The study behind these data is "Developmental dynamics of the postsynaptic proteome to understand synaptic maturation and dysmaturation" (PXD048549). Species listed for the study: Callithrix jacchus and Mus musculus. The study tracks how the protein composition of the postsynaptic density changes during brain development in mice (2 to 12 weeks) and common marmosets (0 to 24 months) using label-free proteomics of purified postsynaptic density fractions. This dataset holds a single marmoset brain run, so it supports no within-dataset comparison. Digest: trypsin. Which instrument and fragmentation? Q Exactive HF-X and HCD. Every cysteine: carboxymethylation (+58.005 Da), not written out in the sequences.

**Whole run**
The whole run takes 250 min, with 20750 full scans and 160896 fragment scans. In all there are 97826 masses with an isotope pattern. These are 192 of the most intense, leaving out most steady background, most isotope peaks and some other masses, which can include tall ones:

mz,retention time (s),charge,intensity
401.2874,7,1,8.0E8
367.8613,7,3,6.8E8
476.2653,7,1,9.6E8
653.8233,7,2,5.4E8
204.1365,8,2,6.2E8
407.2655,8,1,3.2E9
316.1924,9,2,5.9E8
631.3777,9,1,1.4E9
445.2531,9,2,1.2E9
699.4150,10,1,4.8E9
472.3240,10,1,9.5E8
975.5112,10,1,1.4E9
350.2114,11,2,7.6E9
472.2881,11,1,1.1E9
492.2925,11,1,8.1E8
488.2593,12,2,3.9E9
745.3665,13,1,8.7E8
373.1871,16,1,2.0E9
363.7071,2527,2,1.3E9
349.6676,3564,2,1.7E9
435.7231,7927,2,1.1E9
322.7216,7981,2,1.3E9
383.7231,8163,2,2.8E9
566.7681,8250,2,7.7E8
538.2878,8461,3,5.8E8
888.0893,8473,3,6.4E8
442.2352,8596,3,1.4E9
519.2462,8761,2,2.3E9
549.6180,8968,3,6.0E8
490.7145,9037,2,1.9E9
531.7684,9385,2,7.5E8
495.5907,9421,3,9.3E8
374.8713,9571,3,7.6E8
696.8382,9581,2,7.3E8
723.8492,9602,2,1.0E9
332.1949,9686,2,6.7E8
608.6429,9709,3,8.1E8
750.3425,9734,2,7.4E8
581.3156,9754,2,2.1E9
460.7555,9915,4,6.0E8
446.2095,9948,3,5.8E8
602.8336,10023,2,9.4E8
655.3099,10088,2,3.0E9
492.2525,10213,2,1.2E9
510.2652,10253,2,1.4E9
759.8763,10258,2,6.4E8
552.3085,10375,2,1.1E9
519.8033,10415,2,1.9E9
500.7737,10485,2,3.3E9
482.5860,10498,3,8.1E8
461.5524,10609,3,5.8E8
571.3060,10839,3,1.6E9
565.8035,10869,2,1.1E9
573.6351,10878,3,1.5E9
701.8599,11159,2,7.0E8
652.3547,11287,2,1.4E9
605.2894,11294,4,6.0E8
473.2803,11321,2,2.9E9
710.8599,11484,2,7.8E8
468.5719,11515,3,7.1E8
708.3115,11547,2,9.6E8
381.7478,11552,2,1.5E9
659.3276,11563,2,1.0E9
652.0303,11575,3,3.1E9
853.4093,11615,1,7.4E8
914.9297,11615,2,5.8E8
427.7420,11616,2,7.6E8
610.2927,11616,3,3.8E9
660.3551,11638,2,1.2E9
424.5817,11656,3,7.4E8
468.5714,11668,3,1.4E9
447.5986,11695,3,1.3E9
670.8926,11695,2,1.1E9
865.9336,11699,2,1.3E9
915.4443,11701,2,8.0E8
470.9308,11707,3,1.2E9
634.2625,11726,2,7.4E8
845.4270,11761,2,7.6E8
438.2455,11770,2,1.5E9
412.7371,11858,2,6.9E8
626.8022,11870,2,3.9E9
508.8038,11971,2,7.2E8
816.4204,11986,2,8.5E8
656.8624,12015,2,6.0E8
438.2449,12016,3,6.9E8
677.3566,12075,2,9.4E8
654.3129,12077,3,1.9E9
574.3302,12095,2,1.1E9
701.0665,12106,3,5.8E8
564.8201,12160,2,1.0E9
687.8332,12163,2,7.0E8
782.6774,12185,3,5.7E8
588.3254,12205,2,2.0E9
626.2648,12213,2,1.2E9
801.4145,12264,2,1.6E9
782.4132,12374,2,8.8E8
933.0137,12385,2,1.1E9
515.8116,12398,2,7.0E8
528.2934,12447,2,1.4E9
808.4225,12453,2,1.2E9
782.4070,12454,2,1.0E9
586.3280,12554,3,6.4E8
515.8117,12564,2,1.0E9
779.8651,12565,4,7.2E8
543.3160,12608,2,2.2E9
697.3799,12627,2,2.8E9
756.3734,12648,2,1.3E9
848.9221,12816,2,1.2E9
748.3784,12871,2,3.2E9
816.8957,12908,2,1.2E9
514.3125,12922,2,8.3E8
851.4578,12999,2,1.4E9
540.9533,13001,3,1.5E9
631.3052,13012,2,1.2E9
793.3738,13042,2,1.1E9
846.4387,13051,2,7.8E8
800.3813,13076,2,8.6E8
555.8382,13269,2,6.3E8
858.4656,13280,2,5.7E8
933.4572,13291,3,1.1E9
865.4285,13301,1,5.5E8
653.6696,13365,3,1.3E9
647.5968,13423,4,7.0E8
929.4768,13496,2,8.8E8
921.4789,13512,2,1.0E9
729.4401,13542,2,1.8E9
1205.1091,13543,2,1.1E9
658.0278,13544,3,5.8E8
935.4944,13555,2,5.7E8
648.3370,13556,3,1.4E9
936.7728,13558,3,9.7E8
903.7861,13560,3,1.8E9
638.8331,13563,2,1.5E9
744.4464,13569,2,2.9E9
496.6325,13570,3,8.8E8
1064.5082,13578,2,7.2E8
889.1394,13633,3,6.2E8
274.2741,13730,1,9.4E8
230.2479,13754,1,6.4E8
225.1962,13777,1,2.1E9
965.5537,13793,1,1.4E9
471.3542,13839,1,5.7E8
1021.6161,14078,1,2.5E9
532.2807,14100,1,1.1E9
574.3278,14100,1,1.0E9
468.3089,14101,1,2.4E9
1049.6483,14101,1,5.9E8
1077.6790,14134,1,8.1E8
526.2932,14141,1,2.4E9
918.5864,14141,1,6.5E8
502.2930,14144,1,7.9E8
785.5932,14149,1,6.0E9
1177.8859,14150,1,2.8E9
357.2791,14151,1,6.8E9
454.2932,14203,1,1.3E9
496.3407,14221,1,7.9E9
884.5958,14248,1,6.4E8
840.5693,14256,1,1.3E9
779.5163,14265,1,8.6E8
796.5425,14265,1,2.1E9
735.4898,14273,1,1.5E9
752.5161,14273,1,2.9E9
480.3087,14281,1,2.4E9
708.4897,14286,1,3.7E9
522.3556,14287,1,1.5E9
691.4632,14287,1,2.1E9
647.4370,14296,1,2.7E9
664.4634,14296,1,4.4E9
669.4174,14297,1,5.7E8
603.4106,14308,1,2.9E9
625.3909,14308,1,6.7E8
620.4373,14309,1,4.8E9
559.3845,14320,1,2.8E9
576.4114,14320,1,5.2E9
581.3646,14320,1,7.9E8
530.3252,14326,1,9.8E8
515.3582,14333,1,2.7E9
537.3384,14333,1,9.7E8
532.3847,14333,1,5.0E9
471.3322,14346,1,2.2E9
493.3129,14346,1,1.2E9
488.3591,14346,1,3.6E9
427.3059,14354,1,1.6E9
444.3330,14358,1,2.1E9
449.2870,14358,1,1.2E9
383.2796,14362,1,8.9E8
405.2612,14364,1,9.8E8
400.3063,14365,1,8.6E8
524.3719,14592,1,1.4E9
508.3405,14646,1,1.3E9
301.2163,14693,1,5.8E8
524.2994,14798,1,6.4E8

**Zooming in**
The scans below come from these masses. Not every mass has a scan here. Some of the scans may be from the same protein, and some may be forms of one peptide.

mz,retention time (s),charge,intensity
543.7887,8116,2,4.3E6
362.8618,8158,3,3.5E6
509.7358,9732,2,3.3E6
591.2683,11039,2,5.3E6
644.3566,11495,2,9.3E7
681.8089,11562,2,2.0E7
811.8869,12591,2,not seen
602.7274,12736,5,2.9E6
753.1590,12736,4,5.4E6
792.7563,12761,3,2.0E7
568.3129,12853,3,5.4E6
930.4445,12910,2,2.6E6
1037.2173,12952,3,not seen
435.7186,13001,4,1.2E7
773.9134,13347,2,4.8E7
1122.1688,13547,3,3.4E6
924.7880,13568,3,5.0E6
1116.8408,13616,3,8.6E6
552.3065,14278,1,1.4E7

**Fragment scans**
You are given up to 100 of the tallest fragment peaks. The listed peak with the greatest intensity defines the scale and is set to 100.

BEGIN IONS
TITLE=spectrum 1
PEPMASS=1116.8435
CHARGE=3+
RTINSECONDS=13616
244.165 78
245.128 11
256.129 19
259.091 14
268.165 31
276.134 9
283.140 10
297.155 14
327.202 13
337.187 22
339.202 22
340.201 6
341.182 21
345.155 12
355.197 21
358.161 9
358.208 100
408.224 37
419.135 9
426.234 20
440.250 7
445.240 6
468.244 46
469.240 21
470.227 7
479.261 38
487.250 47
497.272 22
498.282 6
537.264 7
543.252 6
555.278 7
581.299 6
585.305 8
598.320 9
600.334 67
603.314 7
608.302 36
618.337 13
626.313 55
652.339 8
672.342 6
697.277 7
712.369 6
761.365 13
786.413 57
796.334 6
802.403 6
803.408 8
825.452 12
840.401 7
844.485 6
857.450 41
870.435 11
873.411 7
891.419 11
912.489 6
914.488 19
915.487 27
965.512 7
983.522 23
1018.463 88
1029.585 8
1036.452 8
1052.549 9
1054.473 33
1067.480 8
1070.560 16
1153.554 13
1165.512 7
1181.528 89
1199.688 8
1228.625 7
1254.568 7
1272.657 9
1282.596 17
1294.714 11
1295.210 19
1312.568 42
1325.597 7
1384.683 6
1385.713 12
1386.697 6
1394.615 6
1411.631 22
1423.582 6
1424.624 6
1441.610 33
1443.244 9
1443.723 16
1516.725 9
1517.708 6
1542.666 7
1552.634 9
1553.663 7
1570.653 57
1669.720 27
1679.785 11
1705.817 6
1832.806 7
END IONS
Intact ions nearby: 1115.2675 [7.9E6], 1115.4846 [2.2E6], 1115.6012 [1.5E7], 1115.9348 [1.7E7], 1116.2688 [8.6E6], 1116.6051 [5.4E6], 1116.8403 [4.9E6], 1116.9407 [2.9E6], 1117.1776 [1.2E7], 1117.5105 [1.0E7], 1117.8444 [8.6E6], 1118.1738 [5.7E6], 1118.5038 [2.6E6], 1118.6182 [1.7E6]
Proposed peptide: SAPVAAEPFLSGTSSNYVEEMYCAWLENPK
ID confidence: 99%
Alternatives: n/a
Source protein: 2-oxoglutarate dehydrogenase complex component E1 (OGDH, F6WZI4)
Annotation: 244.17 y2 | 358.21 y3 | 487.25 y4 | 600.33 y5 | 786.41 y6 | 857.45 y7 | 1018.46 y8 | 1181.53 y9 | 1312.57 y10 | 1441.61 y11 | 1570.65 y12 | 1669.72 y13 | 256.13 b3 | 355.20 b4 | 426.23 b5 | 497.27 b6 | 626.31 b7 | 870.44 b9 | 983.52 b10 | 1228.63 b13 | 1516.73 b16 | 1679.79 b17 | 341.18 y3-NH3 | 469.24 y4-H2O | 470.23 y4-NH3 | 1552.63 y12-H2O | 337.19 b4-H2O | 408.22 b5-H2O | 479.26 b6-H2O | 608.30 b7-H2O | 965.51 b10-H2O | 1052.55 b11-H2O | 1384.68 b15-H2O | 327.20 a4 | 598.32 a7 | 245.13 internal PF | 259.09 internal EE | 268.17 internal APV | 339.20 internal APVA | 358.16 internal VEE | 419.14 internal CAW | 468.24 internal PVAAE | 543.25 internal WLEN | 603.31 internal PFLSGT

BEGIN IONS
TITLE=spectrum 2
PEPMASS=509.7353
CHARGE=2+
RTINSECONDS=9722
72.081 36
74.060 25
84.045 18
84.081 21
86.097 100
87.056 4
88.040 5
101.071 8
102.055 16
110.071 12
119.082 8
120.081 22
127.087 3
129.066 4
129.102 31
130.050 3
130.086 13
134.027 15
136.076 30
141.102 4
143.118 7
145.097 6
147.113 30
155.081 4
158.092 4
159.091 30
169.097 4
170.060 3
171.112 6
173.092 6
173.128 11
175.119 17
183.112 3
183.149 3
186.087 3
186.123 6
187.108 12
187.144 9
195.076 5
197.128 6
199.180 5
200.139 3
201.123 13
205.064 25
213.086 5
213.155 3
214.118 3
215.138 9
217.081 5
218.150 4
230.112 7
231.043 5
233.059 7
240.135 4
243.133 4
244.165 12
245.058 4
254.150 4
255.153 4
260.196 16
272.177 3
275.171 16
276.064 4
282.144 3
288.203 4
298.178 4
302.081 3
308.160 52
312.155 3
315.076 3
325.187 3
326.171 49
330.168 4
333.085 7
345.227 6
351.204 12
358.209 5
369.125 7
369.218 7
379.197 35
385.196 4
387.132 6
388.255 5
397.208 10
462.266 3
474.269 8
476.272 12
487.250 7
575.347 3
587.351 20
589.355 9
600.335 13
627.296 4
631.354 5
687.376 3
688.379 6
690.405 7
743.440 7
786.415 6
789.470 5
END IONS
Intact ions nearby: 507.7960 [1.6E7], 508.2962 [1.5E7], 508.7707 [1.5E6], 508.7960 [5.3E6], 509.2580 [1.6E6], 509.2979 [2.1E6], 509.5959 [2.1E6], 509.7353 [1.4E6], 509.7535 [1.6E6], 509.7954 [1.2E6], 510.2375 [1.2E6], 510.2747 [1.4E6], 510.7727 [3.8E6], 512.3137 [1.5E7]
Compared with scan 1, this peptide measures about 2330.05 Da lighter. Recurring here: that scan's y2, y3, y4, y5 and y6.
Proposed peptide: CAWLENPK
ID confidence: 90%
Alternatives: n/a
Source protein: 2-oxoglutarate dehydrogenase complex component E1 (OGDH, F6WZI4)
Annotation: 147.11 y1 | 244.17 y2 | 358.21 y3 | 487.25 y4 | 600.34 y5 | 786.42 y6 | 233.06 b2 | 129.10 y1-H2O | 130.09 y1-NH3 | 385.20 y6-NH3^2 | 134.03 a1 | 205.06 a2 | 84.05 imm. E-H2O | 84.08 imm. K-NH3 | 86.10 imm. L/I | 87.06 imm. N | 102.06 imm. E | 159.09 imm. W

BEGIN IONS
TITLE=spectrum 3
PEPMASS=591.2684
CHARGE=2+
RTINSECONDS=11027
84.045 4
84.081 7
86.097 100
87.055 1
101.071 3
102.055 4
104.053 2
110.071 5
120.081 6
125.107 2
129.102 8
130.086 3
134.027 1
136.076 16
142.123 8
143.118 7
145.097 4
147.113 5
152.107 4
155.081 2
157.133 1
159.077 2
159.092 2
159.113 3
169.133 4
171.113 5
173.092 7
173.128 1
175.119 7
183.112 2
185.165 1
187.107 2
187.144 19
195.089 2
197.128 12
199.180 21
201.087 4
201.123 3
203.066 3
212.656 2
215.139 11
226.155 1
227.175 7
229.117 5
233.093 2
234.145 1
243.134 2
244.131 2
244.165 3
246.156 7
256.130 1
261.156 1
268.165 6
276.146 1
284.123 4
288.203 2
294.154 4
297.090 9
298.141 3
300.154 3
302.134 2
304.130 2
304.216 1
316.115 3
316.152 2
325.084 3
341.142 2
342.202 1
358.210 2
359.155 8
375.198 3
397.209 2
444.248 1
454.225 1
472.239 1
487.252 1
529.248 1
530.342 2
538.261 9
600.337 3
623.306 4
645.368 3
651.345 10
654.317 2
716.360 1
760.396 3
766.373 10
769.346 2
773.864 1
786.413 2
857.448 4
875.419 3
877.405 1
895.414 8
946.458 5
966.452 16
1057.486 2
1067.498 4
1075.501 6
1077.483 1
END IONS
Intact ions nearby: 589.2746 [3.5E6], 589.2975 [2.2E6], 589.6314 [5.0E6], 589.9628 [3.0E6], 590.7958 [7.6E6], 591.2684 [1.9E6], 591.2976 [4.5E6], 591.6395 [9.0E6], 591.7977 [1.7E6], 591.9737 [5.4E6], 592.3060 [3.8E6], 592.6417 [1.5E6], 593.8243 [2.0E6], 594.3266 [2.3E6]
Relative to scan 2, this peptide measures about 163.07 Da heavier. Shared peaks include that scan's y1, y2, y3, y4, y5 and y6.
Proposed peptide: YCAWLENPK
ID confidence: 90%
Alternatives: n/a
Source protein: 2-oxoglutarate dehydrogenase complex component E1 (OGDH, F6WZI4)
Annotation: 147.11 y1 | 244.17 y2 | 358.21 y3 | 487.25 y4 | 244.13 y4^2 | 600.34 y5 | 786.41 y6 | 857.45 y7 | 325.08 b2 | 129.10 y1-H2O | 130.09 y1-NH3 | 226.16 y2-H2O | 297.09 a2 | 454.23 internal LENP | 84.05 imm. E-H2O | 84.08 imm. K-NH3 | 86.10 imm. L/I | 87.06 imm. N | 102.06 imm. E | 136.08 imm. Y | 159.09 imm. W

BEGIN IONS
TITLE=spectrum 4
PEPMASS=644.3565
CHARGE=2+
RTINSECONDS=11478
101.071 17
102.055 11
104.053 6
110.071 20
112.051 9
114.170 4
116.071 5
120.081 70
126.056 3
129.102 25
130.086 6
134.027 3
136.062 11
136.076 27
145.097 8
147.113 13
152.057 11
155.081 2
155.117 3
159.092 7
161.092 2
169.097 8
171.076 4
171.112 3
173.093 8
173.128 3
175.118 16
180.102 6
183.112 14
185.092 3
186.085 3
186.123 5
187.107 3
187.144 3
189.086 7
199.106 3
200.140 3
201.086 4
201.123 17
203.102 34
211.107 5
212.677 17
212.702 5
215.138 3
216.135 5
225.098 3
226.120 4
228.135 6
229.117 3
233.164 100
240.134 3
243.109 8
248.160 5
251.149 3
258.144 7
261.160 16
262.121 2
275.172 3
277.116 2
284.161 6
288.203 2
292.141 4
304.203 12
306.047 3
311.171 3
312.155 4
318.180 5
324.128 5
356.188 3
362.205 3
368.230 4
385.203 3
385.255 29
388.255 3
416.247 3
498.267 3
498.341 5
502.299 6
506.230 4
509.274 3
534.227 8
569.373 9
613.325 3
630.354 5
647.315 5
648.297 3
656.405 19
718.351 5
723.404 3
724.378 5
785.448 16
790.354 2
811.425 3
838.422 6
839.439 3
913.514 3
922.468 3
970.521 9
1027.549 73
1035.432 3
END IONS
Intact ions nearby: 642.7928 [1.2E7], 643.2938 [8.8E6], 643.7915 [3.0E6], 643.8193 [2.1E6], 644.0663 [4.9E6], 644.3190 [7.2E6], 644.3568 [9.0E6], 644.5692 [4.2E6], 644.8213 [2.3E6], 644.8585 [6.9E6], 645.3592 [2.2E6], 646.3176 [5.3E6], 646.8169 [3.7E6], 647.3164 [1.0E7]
Proposed peptide: FIGGQESALPLR
ID confidence: 99%
Alternatives: n/a
Source protein: 2-oxoglutarate dehydrogenase complex component E1 (OGDH, F6WZI4)
Annotation: 175.12 y1 | 288.20 y2 | 385.26 y3 | 498.34 y4 | 569.37 y5 | 656.41 y6 | 785.45 y7 | 913.51 y8 | 970.52 y9 | 1027.55 y10 | 261.16 b2 | 318.18 b3 | 368.23 y3-NH3 | 233.16 a2 | 171.11 internal IG | 186.09 internal GQ | 228.14 internal IGG | 243.11 internal GGQ | 101.07 imm. Q | 102.06 imm. E | 120.08 imm. F

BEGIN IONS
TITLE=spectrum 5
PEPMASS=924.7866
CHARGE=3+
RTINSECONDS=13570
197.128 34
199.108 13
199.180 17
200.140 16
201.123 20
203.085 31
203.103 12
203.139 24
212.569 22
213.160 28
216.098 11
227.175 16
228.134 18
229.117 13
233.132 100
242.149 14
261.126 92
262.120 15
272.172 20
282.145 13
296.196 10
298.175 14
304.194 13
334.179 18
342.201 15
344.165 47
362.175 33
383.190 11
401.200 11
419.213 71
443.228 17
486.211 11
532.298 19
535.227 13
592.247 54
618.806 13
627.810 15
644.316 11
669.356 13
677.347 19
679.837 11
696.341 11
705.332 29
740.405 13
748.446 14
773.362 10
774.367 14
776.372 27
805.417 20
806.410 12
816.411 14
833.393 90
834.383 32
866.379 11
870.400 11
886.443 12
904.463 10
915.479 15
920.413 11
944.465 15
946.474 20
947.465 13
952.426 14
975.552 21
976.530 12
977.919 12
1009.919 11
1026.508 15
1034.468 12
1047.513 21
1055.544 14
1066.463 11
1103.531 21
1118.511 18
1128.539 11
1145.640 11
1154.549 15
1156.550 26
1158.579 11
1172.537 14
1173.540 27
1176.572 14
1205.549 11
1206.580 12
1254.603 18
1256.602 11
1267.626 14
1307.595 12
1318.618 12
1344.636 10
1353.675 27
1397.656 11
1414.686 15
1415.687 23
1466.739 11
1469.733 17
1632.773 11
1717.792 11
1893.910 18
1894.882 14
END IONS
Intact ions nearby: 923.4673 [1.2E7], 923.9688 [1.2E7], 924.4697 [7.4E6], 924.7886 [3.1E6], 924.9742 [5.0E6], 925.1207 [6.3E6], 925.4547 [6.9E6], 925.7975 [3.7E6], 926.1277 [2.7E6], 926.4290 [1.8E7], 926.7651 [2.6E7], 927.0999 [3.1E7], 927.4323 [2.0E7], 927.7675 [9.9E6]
Proposed peptide: M(+15.99)LTVGGFYGLDESDLDKVFHLPTTT
ID confidence: 90%
Alternatives: n/a
Source protein: 2-oxoglutarate dehydrogenase complex component E1 (OGDH, F6WZI4)
Annotation: 419.21 y4 | 532.30 y5 | 669.36 y6 | 816.41 y7 | 915.48 y8 | 944.47 y17^2 | 1156.55 y21^2 | 1256.60 y23^2 | 261.13 b2 | 362.18 b3 | 1055.54 b10 | 203.10 y2-H2O | 401.20 y4-H2O | 197.13 b2-CH4SO | 298.18 b3-CH4SO | 344.17 b3-H2O | 443.23 b4-H2O | 920.41 b17-H2O^2 | 1267.63 b23-H2O^2 | 1318.62 b24-NH3^2 | 233.13 a2 | 334.18 a3 | 262.12 internal GGF

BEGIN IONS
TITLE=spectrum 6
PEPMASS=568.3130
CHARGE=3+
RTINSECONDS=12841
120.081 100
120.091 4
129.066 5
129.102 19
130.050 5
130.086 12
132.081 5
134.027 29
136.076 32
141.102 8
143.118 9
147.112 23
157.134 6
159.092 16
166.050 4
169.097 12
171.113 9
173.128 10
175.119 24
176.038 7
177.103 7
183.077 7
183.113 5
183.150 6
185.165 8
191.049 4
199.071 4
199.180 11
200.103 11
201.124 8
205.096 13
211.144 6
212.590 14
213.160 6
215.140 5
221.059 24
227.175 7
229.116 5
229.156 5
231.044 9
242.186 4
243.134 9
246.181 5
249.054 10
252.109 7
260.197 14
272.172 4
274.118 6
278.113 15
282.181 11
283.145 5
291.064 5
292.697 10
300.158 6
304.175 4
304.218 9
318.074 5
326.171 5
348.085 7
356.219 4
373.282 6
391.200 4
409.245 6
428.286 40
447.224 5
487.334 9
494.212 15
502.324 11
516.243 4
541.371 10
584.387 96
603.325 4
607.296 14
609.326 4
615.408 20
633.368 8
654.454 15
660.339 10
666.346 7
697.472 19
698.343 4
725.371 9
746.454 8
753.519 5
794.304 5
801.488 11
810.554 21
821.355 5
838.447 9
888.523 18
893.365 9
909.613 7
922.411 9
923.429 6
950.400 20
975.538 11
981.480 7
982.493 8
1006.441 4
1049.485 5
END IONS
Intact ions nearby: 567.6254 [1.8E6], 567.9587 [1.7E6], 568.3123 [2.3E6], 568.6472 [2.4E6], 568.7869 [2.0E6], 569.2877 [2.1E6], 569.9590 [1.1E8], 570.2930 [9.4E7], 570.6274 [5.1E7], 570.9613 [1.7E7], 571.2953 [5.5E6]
Proposed peptide: no reliable match
Some peaks fit a peptide that may have been co-isolated: CSSWIELIK/2 at m/z 568.79, with 147.11 y1 | 249.05 b2 | 260.20 y2 | 373.28 y3 | 502.32 y4 | 615.41 y5 | 801.49 y6 | 888.52 y7

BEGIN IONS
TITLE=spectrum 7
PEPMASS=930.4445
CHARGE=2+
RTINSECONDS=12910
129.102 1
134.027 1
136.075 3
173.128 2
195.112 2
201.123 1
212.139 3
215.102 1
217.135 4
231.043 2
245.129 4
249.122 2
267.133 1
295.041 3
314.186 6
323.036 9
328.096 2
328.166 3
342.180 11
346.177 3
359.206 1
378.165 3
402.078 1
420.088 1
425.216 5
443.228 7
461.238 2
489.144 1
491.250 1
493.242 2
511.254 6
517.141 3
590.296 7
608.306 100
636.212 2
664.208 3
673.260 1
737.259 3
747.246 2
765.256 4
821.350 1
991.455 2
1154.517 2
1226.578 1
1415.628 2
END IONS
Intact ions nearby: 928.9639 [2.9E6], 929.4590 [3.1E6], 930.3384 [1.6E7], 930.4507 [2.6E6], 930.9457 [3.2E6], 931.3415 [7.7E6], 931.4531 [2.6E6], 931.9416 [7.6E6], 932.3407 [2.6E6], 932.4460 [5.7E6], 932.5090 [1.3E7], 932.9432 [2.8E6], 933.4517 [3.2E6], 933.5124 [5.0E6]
Proposed peptide: MLTVGGFYGLDESDLDK
ID confidence: 90%
Alternatives: n/a
Source protein: 2-oxoglutarate dehydrogenase complex component E1 (OGDH, F6WZI4)
Annotation: 821.35 y7 | 991.46 y9 | 1154.52 y10 | 1415.63 y13 | 245.13 b2 | 346.18 b3 | 129.10 y1-H2O | 328.17 b3-H2O | 217.14 a2 | 136.08 imm. Y

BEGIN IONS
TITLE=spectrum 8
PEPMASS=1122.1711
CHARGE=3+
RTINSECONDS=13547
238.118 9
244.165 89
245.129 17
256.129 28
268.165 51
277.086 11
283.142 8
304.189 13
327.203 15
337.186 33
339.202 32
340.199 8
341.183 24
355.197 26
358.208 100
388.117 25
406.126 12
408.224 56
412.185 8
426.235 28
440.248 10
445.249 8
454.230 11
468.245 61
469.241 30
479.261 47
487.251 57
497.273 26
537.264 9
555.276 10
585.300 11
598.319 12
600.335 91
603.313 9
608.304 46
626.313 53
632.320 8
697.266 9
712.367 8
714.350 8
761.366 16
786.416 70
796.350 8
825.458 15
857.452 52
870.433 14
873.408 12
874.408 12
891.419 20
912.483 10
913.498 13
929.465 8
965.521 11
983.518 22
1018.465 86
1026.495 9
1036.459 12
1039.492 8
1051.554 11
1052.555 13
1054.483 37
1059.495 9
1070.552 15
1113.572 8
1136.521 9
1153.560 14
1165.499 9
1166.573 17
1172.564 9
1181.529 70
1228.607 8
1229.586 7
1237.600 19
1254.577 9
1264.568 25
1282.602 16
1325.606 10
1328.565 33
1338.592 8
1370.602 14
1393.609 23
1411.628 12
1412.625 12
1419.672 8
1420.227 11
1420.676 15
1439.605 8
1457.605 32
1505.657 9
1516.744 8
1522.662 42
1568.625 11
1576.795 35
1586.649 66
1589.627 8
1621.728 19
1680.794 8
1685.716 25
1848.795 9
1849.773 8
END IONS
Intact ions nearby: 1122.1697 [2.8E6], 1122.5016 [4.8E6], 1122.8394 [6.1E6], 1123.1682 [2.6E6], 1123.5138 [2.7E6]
Compared with scan 1, the neutral mass is about 15.98 Da heavier. The peaks in common include that scan's y2, y3, y4, y5, y6, y7, y8 and y9. Moved by the same mass: that scan's y10 to 1328.57, y11 to 1457.61, y12 to 1586.65, y13 to 1685.72.
Proposed peptide: SAPVAAEPFLSGTSSNYVEEM(+15.99)YCAWLENPK
ID confidence: 99%
Alternatives: n/a
Source protein: 2-oxoglutarate dehydrogenase complex component E1 (OGDH, F6WZI4)
Annotation: 244.17 y2 | 358.21 y3 | 487.25 y4 | 600.34 y5 | 786.42 y6 | 857.45 y7 | 1018.47 y8 | 1181.53 y9 | 1328.57 y10 | 1457.61 y11 | 1586.65 y12 | 1685.72 y13 | 1848.80 y14 | 1505.66 y26^2 | 256.13 b3 | 355.20 b4 | 426.24 b5 | 497.27 b6 | 626.31 b7 | 870.43 b9 | 983.52 b10 | 1070.55 b11 | 340.20 y3-H2O | 341.18 y3-NH3 | 469.24 y4-H2O | 1264.57 y10-CH4SO | 1393.61 y11-CH4SO | 1439.61 y11-H2O | 1568.63 y12-H2O | 1621.73 y13-CH4SO | 238.12 b3-H2O | 337.19 b4-H2O | 408.22 b5-H2O | 479.26 b6-H2O | 608.30 b7-H2O | 327.20 a4 | 598.32 a7 | 245.13 internal PF | 268.17 internal APV | 277.09 internal EM(+15.99) | 339.20 internal APVA | 388.12 internal EEM(+15.99)-H2O | 406.13 internal EEM(+15.99) | 454.23 internal LENP | 468.25 internal PVAAE | 603.31 internal PFLSGT

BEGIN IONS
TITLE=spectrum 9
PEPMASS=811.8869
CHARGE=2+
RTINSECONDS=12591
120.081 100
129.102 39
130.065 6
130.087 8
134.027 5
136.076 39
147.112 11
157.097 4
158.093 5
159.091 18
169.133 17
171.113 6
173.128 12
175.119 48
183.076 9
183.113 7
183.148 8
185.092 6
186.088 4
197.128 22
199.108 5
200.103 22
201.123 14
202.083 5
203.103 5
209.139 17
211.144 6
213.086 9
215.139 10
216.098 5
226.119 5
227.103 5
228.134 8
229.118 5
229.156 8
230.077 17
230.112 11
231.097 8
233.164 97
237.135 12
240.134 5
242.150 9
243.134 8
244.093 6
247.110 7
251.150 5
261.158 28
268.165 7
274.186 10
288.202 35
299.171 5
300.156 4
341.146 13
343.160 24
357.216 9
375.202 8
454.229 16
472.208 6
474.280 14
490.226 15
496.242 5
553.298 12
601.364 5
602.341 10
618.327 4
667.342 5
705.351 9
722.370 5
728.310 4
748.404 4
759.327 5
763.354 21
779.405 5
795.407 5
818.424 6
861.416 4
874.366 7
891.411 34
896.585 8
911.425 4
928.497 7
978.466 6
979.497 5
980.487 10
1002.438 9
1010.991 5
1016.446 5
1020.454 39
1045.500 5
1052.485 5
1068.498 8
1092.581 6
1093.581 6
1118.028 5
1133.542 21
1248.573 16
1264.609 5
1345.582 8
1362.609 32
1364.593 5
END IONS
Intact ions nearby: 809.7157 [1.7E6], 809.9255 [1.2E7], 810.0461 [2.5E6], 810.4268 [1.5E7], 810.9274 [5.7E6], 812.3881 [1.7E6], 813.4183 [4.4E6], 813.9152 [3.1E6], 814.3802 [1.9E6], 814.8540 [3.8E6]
Proposed peptide: FINDLEQCQWIR
ID confidence: 99%
Alternatives: n/a
Source protein: 2-oxoglutarate dehydrogenase complex component E1 (OGDH, F6WZI4)
Annotation: 175.12 y1 | 288.20 y2 | 474.28 y3 | 602.34 y4 | 763.35 y5 | 891.41 y6 | 1020.45 y7 | 1133.54 y8 | 1248.57 y9 | 1362.61 y10 | 261.16 b2 | 375.20 b3 | 490.23 b4 | 158.09 y1-NH3 | 1002.44 y7-H2O | 1345.58 y10-NH3 | 233.16 a2 | 201.12 internal DL-CO | 202.08 internal ND-CO | 215.14 internal LE-CO | 228.13 internal IN | 229.12 internal DL | 230.08 internal ND | 243.13 internal LE | 343.16 internal IND | 120.08 imm. F | 159.09 imm. W

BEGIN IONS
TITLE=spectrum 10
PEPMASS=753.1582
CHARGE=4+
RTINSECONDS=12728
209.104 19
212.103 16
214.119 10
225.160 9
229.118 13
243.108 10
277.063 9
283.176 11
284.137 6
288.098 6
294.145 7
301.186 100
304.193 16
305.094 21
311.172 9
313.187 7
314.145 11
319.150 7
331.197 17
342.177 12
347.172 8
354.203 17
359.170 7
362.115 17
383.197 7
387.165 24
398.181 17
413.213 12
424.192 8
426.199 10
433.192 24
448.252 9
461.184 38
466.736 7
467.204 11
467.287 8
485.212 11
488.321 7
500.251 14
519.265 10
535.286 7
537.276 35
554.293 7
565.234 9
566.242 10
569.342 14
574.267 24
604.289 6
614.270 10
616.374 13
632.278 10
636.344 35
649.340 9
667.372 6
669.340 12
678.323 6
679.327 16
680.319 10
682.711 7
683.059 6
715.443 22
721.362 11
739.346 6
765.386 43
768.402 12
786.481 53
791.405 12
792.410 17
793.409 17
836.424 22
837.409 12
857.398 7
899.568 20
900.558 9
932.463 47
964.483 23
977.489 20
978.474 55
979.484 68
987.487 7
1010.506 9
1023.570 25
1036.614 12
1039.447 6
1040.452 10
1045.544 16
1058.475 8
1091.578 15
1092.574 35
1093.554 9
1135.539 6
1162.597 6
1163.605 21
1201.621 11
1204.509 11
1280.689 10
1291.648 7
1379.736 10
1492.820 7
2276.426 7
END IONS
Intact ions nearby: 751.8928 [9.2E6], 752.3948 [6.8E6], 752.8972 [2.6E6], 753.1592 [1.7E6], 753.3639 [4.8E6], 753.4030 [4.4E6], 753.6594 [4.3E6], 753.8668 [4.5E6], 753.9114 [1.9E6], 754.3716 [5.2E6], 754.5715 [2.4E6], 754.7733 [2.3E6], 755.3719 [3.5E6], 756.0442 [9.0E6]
Proposed peptide: HAQSLVEAQPNVDKLVEDHLAVQSLIR
ID confidence: 99%
Alternatives: n/a
Source protein: 2-oxoglutarate dehydrogenase complex component E1 (OGDH, F6WZI4)
Annotation: 488.32 y4 | 616.37 y5 | 715.44 y6 | 786.48 y7 | 899.57 y8 | 1036.61 y9 | 1280.69 y11 | 1023.57 y18^2 | 682.71 y18^3 | 209.10 b2 | 424.19 b4 | 537.28 b5 | 636.34 b6 | 765.39 b7 | 383.20 b7^2 | 836.42 b8 | 964.48 b9 | 987.49 b18^2 | 319.15 b3-H2O | 519.27 b5-H2O | 311.17 internal PNV | 426.20 internal EAQP | 554.29 internal PNVDK | 667.37 internal PNVDKL

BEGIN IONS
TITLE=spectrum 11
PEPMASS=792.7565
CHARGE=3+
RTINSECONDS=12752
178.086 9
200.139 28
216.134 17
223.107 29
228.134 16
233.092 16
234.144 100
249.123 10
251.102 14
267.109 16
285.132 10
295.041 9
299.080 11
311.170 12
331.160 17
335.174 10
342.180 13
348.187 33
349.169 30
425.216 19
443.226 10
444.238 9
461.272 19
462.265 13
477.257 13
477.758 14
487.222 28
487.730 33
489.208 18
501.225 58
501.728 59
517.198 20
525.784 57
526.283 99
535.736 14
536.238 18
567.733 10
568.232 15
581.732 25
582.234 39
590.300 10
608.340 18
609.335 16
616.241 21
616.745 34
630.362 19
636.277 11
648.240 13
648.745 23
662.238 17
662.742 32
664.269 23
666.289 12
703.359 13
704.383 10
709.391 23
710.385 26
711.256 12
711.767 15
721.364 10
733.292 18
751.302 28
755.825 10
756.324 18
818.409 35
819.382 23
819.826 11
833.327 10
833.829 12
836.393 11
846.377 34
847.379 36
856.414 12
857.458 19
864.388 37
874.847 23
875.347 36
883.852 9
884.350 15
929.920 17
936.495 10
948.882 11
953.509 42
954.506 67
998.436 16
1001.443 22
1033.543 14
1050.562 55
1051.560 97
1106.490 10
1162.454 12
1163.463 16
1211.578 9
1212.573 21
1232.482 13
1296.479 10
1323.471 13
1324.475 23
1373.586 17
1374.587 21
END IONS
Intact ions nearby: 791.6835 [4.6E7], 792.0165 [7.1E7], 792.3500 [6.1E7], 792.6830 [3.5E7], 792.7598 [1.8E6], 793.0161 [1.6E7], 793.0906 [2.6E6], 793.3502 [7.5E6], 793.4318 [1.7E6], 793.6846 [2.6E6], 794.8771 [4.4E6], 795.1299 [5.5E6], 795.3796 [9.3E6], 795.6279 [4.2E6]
Proposed peptide: NITLSLVANPSHLEAADPVVMGK
ID confidence: 60%
Alternatives: n/a
Source protein: 2-oxoglutarate dehydrogenase complex component E1 (OGDH, F6WZI4), if the peptide is right
Annotation: 335.17 y3 | 630.36 y6 | 444.24 y9^2 | 818.41 y16^2 | 228.13 b2 | 311.17 b3-H2O | 200.14 a2

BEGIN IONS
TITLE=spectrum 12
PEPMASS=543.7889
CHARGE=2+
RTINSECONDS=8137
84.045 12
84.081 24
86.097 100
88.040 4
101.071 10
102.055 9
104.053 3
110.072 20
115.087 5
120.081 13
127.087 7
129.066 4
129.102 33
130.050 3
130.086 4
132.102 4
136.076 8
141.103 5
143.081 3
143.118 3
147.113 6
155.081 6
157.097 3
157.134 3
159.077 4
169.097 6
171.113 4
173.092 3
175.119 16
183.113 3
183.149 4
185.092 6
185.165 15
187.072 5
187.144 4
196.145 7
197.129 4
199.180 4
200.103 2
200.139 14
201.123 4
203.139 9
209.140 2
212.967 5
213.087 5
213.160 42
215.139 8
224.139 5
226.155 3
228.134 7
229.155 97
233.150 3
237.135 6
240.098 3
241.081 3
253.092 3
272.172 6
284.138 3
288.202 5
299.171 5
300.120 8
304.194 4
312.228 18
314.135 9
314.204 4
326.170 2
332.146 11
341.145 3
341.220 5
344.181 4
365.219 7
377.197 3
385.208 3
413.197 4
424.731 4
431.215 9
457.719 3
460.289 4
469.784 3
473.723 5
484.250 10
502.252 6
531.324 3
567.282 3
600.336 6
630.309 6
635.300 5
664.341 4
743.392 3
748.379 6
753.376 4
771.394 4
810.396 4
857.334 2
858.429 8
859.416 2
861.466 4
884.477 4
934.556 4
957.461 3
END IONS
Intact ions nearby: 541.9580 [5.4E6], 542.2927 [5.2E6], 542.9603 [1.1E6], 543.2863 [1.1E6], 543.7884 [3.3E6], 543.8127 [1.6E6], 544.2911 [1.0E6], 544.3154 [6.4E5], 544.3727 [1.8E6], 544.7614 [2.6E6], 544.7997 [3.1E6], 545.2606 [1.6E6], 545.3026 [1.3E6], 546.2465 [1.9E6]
Proposed peptide: GHHVAQLDPL
ID confidence: 99%
Alternatives: n/a
Source protein: 2-oxoglutarate dehydrogenase complex component E1 (OGDH, F6WZI4)
Annotation: 132.10 y1 | 229.16 y2 | 344.18 y3 | 332.15 b3 | 431.22 b4 | 502.25 b5 | 630.31 b6 | 743.39 b7 | 858.43 b8 | 326.17 y3-H2O | 314.14 b3-H2O | 299.17 internal VAQ | 84.05 imm. Q-NH3 | 86.10 imm. L/I | 88.04 imm. D | 101.07 imm. Q | 110.07 imm. H

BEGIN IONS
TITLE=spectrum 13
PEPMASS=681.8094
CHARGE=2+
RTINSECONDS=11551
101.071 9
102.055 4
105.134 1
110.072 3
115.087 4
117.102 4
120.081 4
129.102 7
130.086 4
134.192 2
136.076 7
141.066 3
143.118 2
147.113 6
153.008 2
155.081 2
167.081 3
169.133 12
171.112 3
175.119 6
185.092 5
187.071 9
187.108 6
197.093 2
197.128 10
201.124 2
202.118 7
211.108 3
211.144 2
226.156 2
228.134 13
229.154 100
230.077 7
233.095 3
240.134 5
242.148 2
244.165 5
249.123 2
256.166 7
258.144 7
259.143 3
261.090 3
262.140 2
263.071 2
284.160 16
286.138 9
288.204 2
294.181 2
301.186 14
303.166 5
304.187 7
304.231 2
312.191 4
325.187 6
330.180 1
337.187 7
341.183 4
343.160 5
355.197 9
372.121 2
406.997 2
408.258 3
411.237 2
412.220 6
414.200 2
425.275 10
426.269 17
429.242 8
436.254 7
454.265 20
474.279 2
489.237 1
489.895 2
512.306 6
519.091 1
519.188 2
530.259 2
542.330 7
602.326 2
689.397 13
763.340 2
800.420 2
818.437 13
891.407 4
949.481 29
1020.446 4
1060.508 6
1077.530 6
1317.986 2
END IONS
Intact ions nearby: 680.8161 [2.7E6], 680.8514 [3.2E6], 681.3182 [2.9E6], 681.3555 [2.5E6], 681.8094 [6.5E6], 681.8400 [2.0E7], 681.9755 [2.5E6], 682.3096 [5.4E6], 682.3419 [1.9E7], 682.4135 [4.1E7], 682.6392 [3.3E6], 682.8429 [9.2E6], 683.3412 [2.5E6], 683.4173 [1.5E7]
Compared with scan 9, the neutral mass is about 260.15 Da lighter. Shared peaks include scan 9's y1, y2, y3, y6 and y7. Shifted by that mass: that scan's b4 to 230.08 (b2 here).
Proposed peptide: NDLEQCQWIR
ID confidence: 65%
Alternatives: n/a
Source protein: 2-oxoglutarate dehydrogenase complex component E1 (OGDH, F6WZI4), if the peptide is right
Annotation: 175.12 y1 | 288.20 y2 | 474.28 y3 | 891.41 y6 | 1020.45 y7 | 230.08 b2 | 343.16 b3 | 101.07 imm. Q | 102.06 imm. E

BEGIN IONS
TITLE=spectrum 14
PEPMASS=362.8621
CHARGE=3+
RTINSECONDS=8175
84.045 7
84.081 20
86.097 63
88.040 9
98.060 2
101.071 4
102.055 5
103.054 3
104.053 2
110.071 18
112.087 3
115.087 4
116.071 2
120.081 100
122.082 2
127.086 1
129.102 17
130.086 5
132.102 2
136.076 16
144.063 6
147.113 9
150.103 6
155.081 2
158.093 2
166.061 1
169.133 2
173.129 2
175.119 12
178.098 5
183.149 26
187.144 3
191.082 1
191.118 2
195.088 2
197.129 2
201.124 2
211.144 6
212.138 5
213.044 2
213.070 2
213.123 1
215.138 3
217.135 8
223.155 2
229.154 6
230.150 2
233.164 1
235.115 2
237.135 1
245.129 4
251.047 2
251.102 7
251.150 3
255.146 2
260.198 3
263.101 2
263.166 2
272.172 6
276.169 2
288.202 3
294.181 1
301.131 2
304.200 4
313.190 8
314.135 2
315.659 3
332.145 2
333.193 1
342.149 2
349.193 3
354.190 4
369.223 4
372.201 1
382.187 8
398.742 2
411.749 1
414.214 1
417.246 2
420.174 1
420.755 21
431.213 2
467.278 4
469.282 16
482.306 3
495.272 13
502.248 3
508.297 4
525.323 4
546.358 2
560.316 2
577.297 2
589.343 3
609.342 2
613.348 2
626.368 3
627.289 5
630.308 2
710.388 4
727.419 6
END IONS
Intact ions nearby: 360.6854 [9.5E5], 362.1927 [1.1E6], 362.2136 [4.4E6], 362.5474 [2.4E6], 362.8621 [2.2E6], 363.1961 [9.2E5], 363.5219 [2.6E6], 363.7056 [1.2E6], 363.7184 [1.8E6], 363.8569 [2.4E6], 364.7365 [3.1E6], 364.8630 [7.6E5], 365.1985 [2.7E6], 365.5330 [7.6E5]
Same neutral mass as scan 12, at another charge. Recurring here: that scan's b3, b4, b5, b6, y1 and y2.
Proposed peptide: GHHVAQLDPL
ID confidence: 90%
Alternatives: n/a
Source protein: 2-oxoglutarate dehydrogenase complex component E1 (OGDH, F6WZI4)
Annotation: 132.10 y1 | 229.15 y2 | 195.09 b2 | 332.15 b3 | 431.21 b4 | 502.25 b5 | 630.31 b6 | 315.66 b6^2 | 372.20 b7^2 | 211.14 y2-H2O | 314.14 b3-H2O | 84.05 imm. Q-NH3 | 86.10 imm. L/I | 88.04 imm. D | 101.07 imm. Q | 110.07 imm. H

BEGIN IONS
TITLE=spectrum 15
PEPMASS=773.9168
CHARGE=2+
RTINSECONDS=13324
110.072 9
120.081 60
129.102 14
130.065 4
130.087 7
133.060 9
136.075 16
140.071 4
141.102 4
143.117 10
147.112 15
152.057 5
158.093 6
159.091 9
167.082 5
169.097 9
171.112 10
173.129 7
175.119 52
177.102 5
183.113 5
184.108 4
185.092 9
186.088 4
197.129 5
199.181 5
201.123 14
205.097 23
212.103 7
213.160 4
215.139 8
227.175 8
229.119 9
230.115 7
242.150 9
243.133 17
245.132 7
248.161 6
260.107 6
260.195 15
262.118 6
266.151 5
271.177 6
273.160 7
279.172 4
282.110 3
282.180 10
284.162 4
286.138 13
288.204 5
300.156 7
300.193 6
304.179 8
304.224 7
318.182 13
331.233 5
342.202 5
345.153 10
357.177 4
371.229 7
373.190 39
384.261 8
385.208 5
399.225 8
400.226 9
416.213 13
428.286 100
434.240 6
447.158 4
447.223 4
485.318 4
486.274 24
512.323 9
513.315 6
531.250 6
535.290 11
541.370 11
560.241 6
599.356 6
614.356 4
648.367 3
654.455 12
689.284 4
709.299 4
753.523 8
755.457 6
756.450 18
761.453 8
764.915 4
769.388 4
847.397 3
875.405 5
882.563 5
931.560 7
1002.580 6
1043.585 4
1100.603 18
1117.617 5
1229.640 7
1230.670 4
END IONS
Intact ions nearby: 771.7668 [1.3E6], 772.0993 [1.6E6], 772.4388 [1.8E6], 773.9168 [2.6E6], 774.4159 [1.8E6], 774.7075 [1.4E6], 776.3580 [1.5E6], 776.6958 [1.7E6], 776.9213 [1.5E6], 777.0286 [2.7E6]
Proposed peptide: FGLEGCEVLIPALK
ID confidence: 99%
Alternatives: n/a
Source protein: 2-oxoglutarate dehydrogenase complex component E1 (OGDH, F6WZI4)
Annotation: 147.11 y1 | 260.20 y2 | 331.23 y3 | 428.29 y4 | 541.37 y5 | 654.46 y6 | 753.52 y7 | 882.56 y8 | 1043.59 y9 | 1100.60 y10 | 1229.64 y11 | 205.10 b2 | 318.18 b3 | 447.22 b4 | 129.10 y1-H2O | 130.09 y1-NH3 | 177.10 a2 | 764.92 parent-H2O^2 | 282.18 internal IPA | 300.16 internal GLE | 342.20 internal EVL | 357.18 internal GLEG | 120.08 imm. F

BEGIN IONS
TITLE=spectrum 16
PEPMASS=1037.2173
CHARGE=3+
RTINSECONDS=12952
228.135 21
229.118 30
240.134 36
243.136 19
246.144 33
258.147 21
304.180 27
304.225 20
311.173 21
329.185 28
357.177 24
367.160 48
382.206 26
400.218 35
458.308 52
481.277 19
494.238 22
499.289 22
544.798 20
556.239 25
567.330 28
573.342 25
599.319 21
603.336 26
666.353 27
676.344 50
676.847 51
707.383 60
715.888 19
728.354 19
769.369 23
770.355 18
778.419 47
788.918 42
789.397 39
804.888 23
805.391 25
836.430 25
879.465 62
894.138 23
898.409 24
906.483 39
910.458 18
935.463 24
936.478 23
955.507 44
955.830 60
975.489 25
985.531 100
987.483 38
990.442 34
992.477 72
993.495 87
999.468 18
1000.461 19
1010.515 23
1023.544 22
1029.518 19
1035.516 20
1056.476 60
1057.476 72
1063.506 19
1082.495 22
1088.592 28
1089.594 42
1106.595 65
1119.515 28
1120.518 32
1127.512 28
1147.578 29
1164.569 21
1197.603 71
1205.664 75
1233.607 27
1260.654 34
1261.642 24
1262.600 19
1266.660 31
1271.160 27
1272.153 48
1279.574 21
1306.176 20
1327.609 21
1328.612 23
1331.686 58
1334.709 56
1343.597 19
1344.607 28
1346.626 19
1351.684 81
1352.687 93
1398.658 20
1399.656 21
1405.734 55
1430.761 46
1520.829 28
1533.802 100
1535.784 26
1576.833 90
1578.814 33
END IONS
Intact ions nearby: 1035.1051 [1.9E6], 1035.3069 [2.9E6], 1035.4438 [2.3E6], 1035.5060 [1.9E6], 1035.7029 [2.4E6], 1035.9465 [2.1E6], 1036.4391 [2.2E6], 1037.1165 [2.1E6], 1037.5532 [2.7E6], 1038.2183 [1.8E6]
Proposed peptide: GSLAAVAHAQSLVEAQPNVDKLVEDHLAVQ
ID confidence: 99%
Alternatives: n/a
Source protein: 2-oxoglutarate dehydrogenase complex component E1 (OGDH, F6WZI4)
Annotation: 246.14 y2 | 567.33 y5 | 910.46 y8 | 1023.54 y9 | 1266.66 y11 | 1576.83 y14 | 788.92 y14^2 | 1306.18 y24^2 | 258.15 b3 | 329.19 b4 | 400.22 b5 | 499.29 b6 | 707.38 b8 | 778.42 b9 | 906.48 b10 | 993.50 b11 | 1106.60 b12 | 1205.66 b13 | 603.34 b13^2 | 1334.71 b14 | 1405.73 b15 | 1533.80 b16 | 1272.15 b25^2 | 228.14 y2-H2O | 229.12 y2-NH3 | 879.47 y16-H2O^2 | 1261.64 y23-H2O^2 | 240.13 b3-H2O | 311.17 b4-H2O | 382.21 b5-H2O | 481.28 b6-H2O | 975.49 b11-H2O | 1088.59 b12-H2O | 544.80 b12-H2O^2 | 1035.52 b21-NH3^2 | 1331.69 b26-H2O^2

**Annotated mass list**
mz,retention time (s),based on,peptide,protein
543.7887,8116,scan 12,GHHVAQLDPL,OGDH
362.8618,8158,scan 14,GHHVAQLDPL,OGDH
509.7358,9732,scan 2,CAWLENPK,OGDH
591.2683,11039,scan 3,YCAWLENPK,OGDH
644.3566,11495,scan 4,FIGGQESALPLR,OGDH
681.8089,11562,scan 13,NDLEQCQWIR (uncertain),"OGDH, if the peptide is right"
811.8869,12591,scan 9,FINDLEQCQWIR,OGDH
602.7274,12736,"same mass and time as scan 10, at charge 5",HAQSLVEAQPNVDKLVEDHLAVQSLIR,OGDH
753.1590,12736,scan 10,HAQSLVEAQPNVDKLVEDHLAVQSLIR,OGDH
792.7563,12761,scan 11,NITLSLVANPSHLEAADPVVMGK (uncertain),"OGDH, if the peptide is right"
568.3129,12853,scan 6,not assigned,-
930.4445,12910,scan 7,MLTVGGFYGLDESDLDK,OGDH
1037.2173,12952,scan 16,GSLAAVAHAQSLVEAQPNVDKLVEDHLAVQ,OGDH
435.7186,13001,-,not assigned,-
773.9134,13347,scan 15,FGLEGCEVLIPALK,OGDH
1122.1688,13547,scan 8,SAPVAAEPFLSGTSSNYVEEM(+15.99)YCAWLENPK,OGDH
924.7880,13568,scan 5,M(+15.99)LTVGGFYGLDESDLDKVFHLPTTT,OGDH
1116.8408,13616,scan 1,SAPVAAEPFLSGTSSNYVEEMYCAWLENPK,OGDH
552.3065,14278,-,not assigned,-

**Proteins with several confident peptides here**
- Scans 1, 2, 3, 4, 5, 7, 8, 9, 10, 12, 14, 15 and 16: 11 peptides of 2-oxoglutarate dehydrogenase complex component E1 (OGDH, F6WZI4). These scans cover residues 41-70, 102-135, 141-150, 183-219, 239-250 and 293-306 of its 1038 residues. Scans 11 and 13 may belong here too.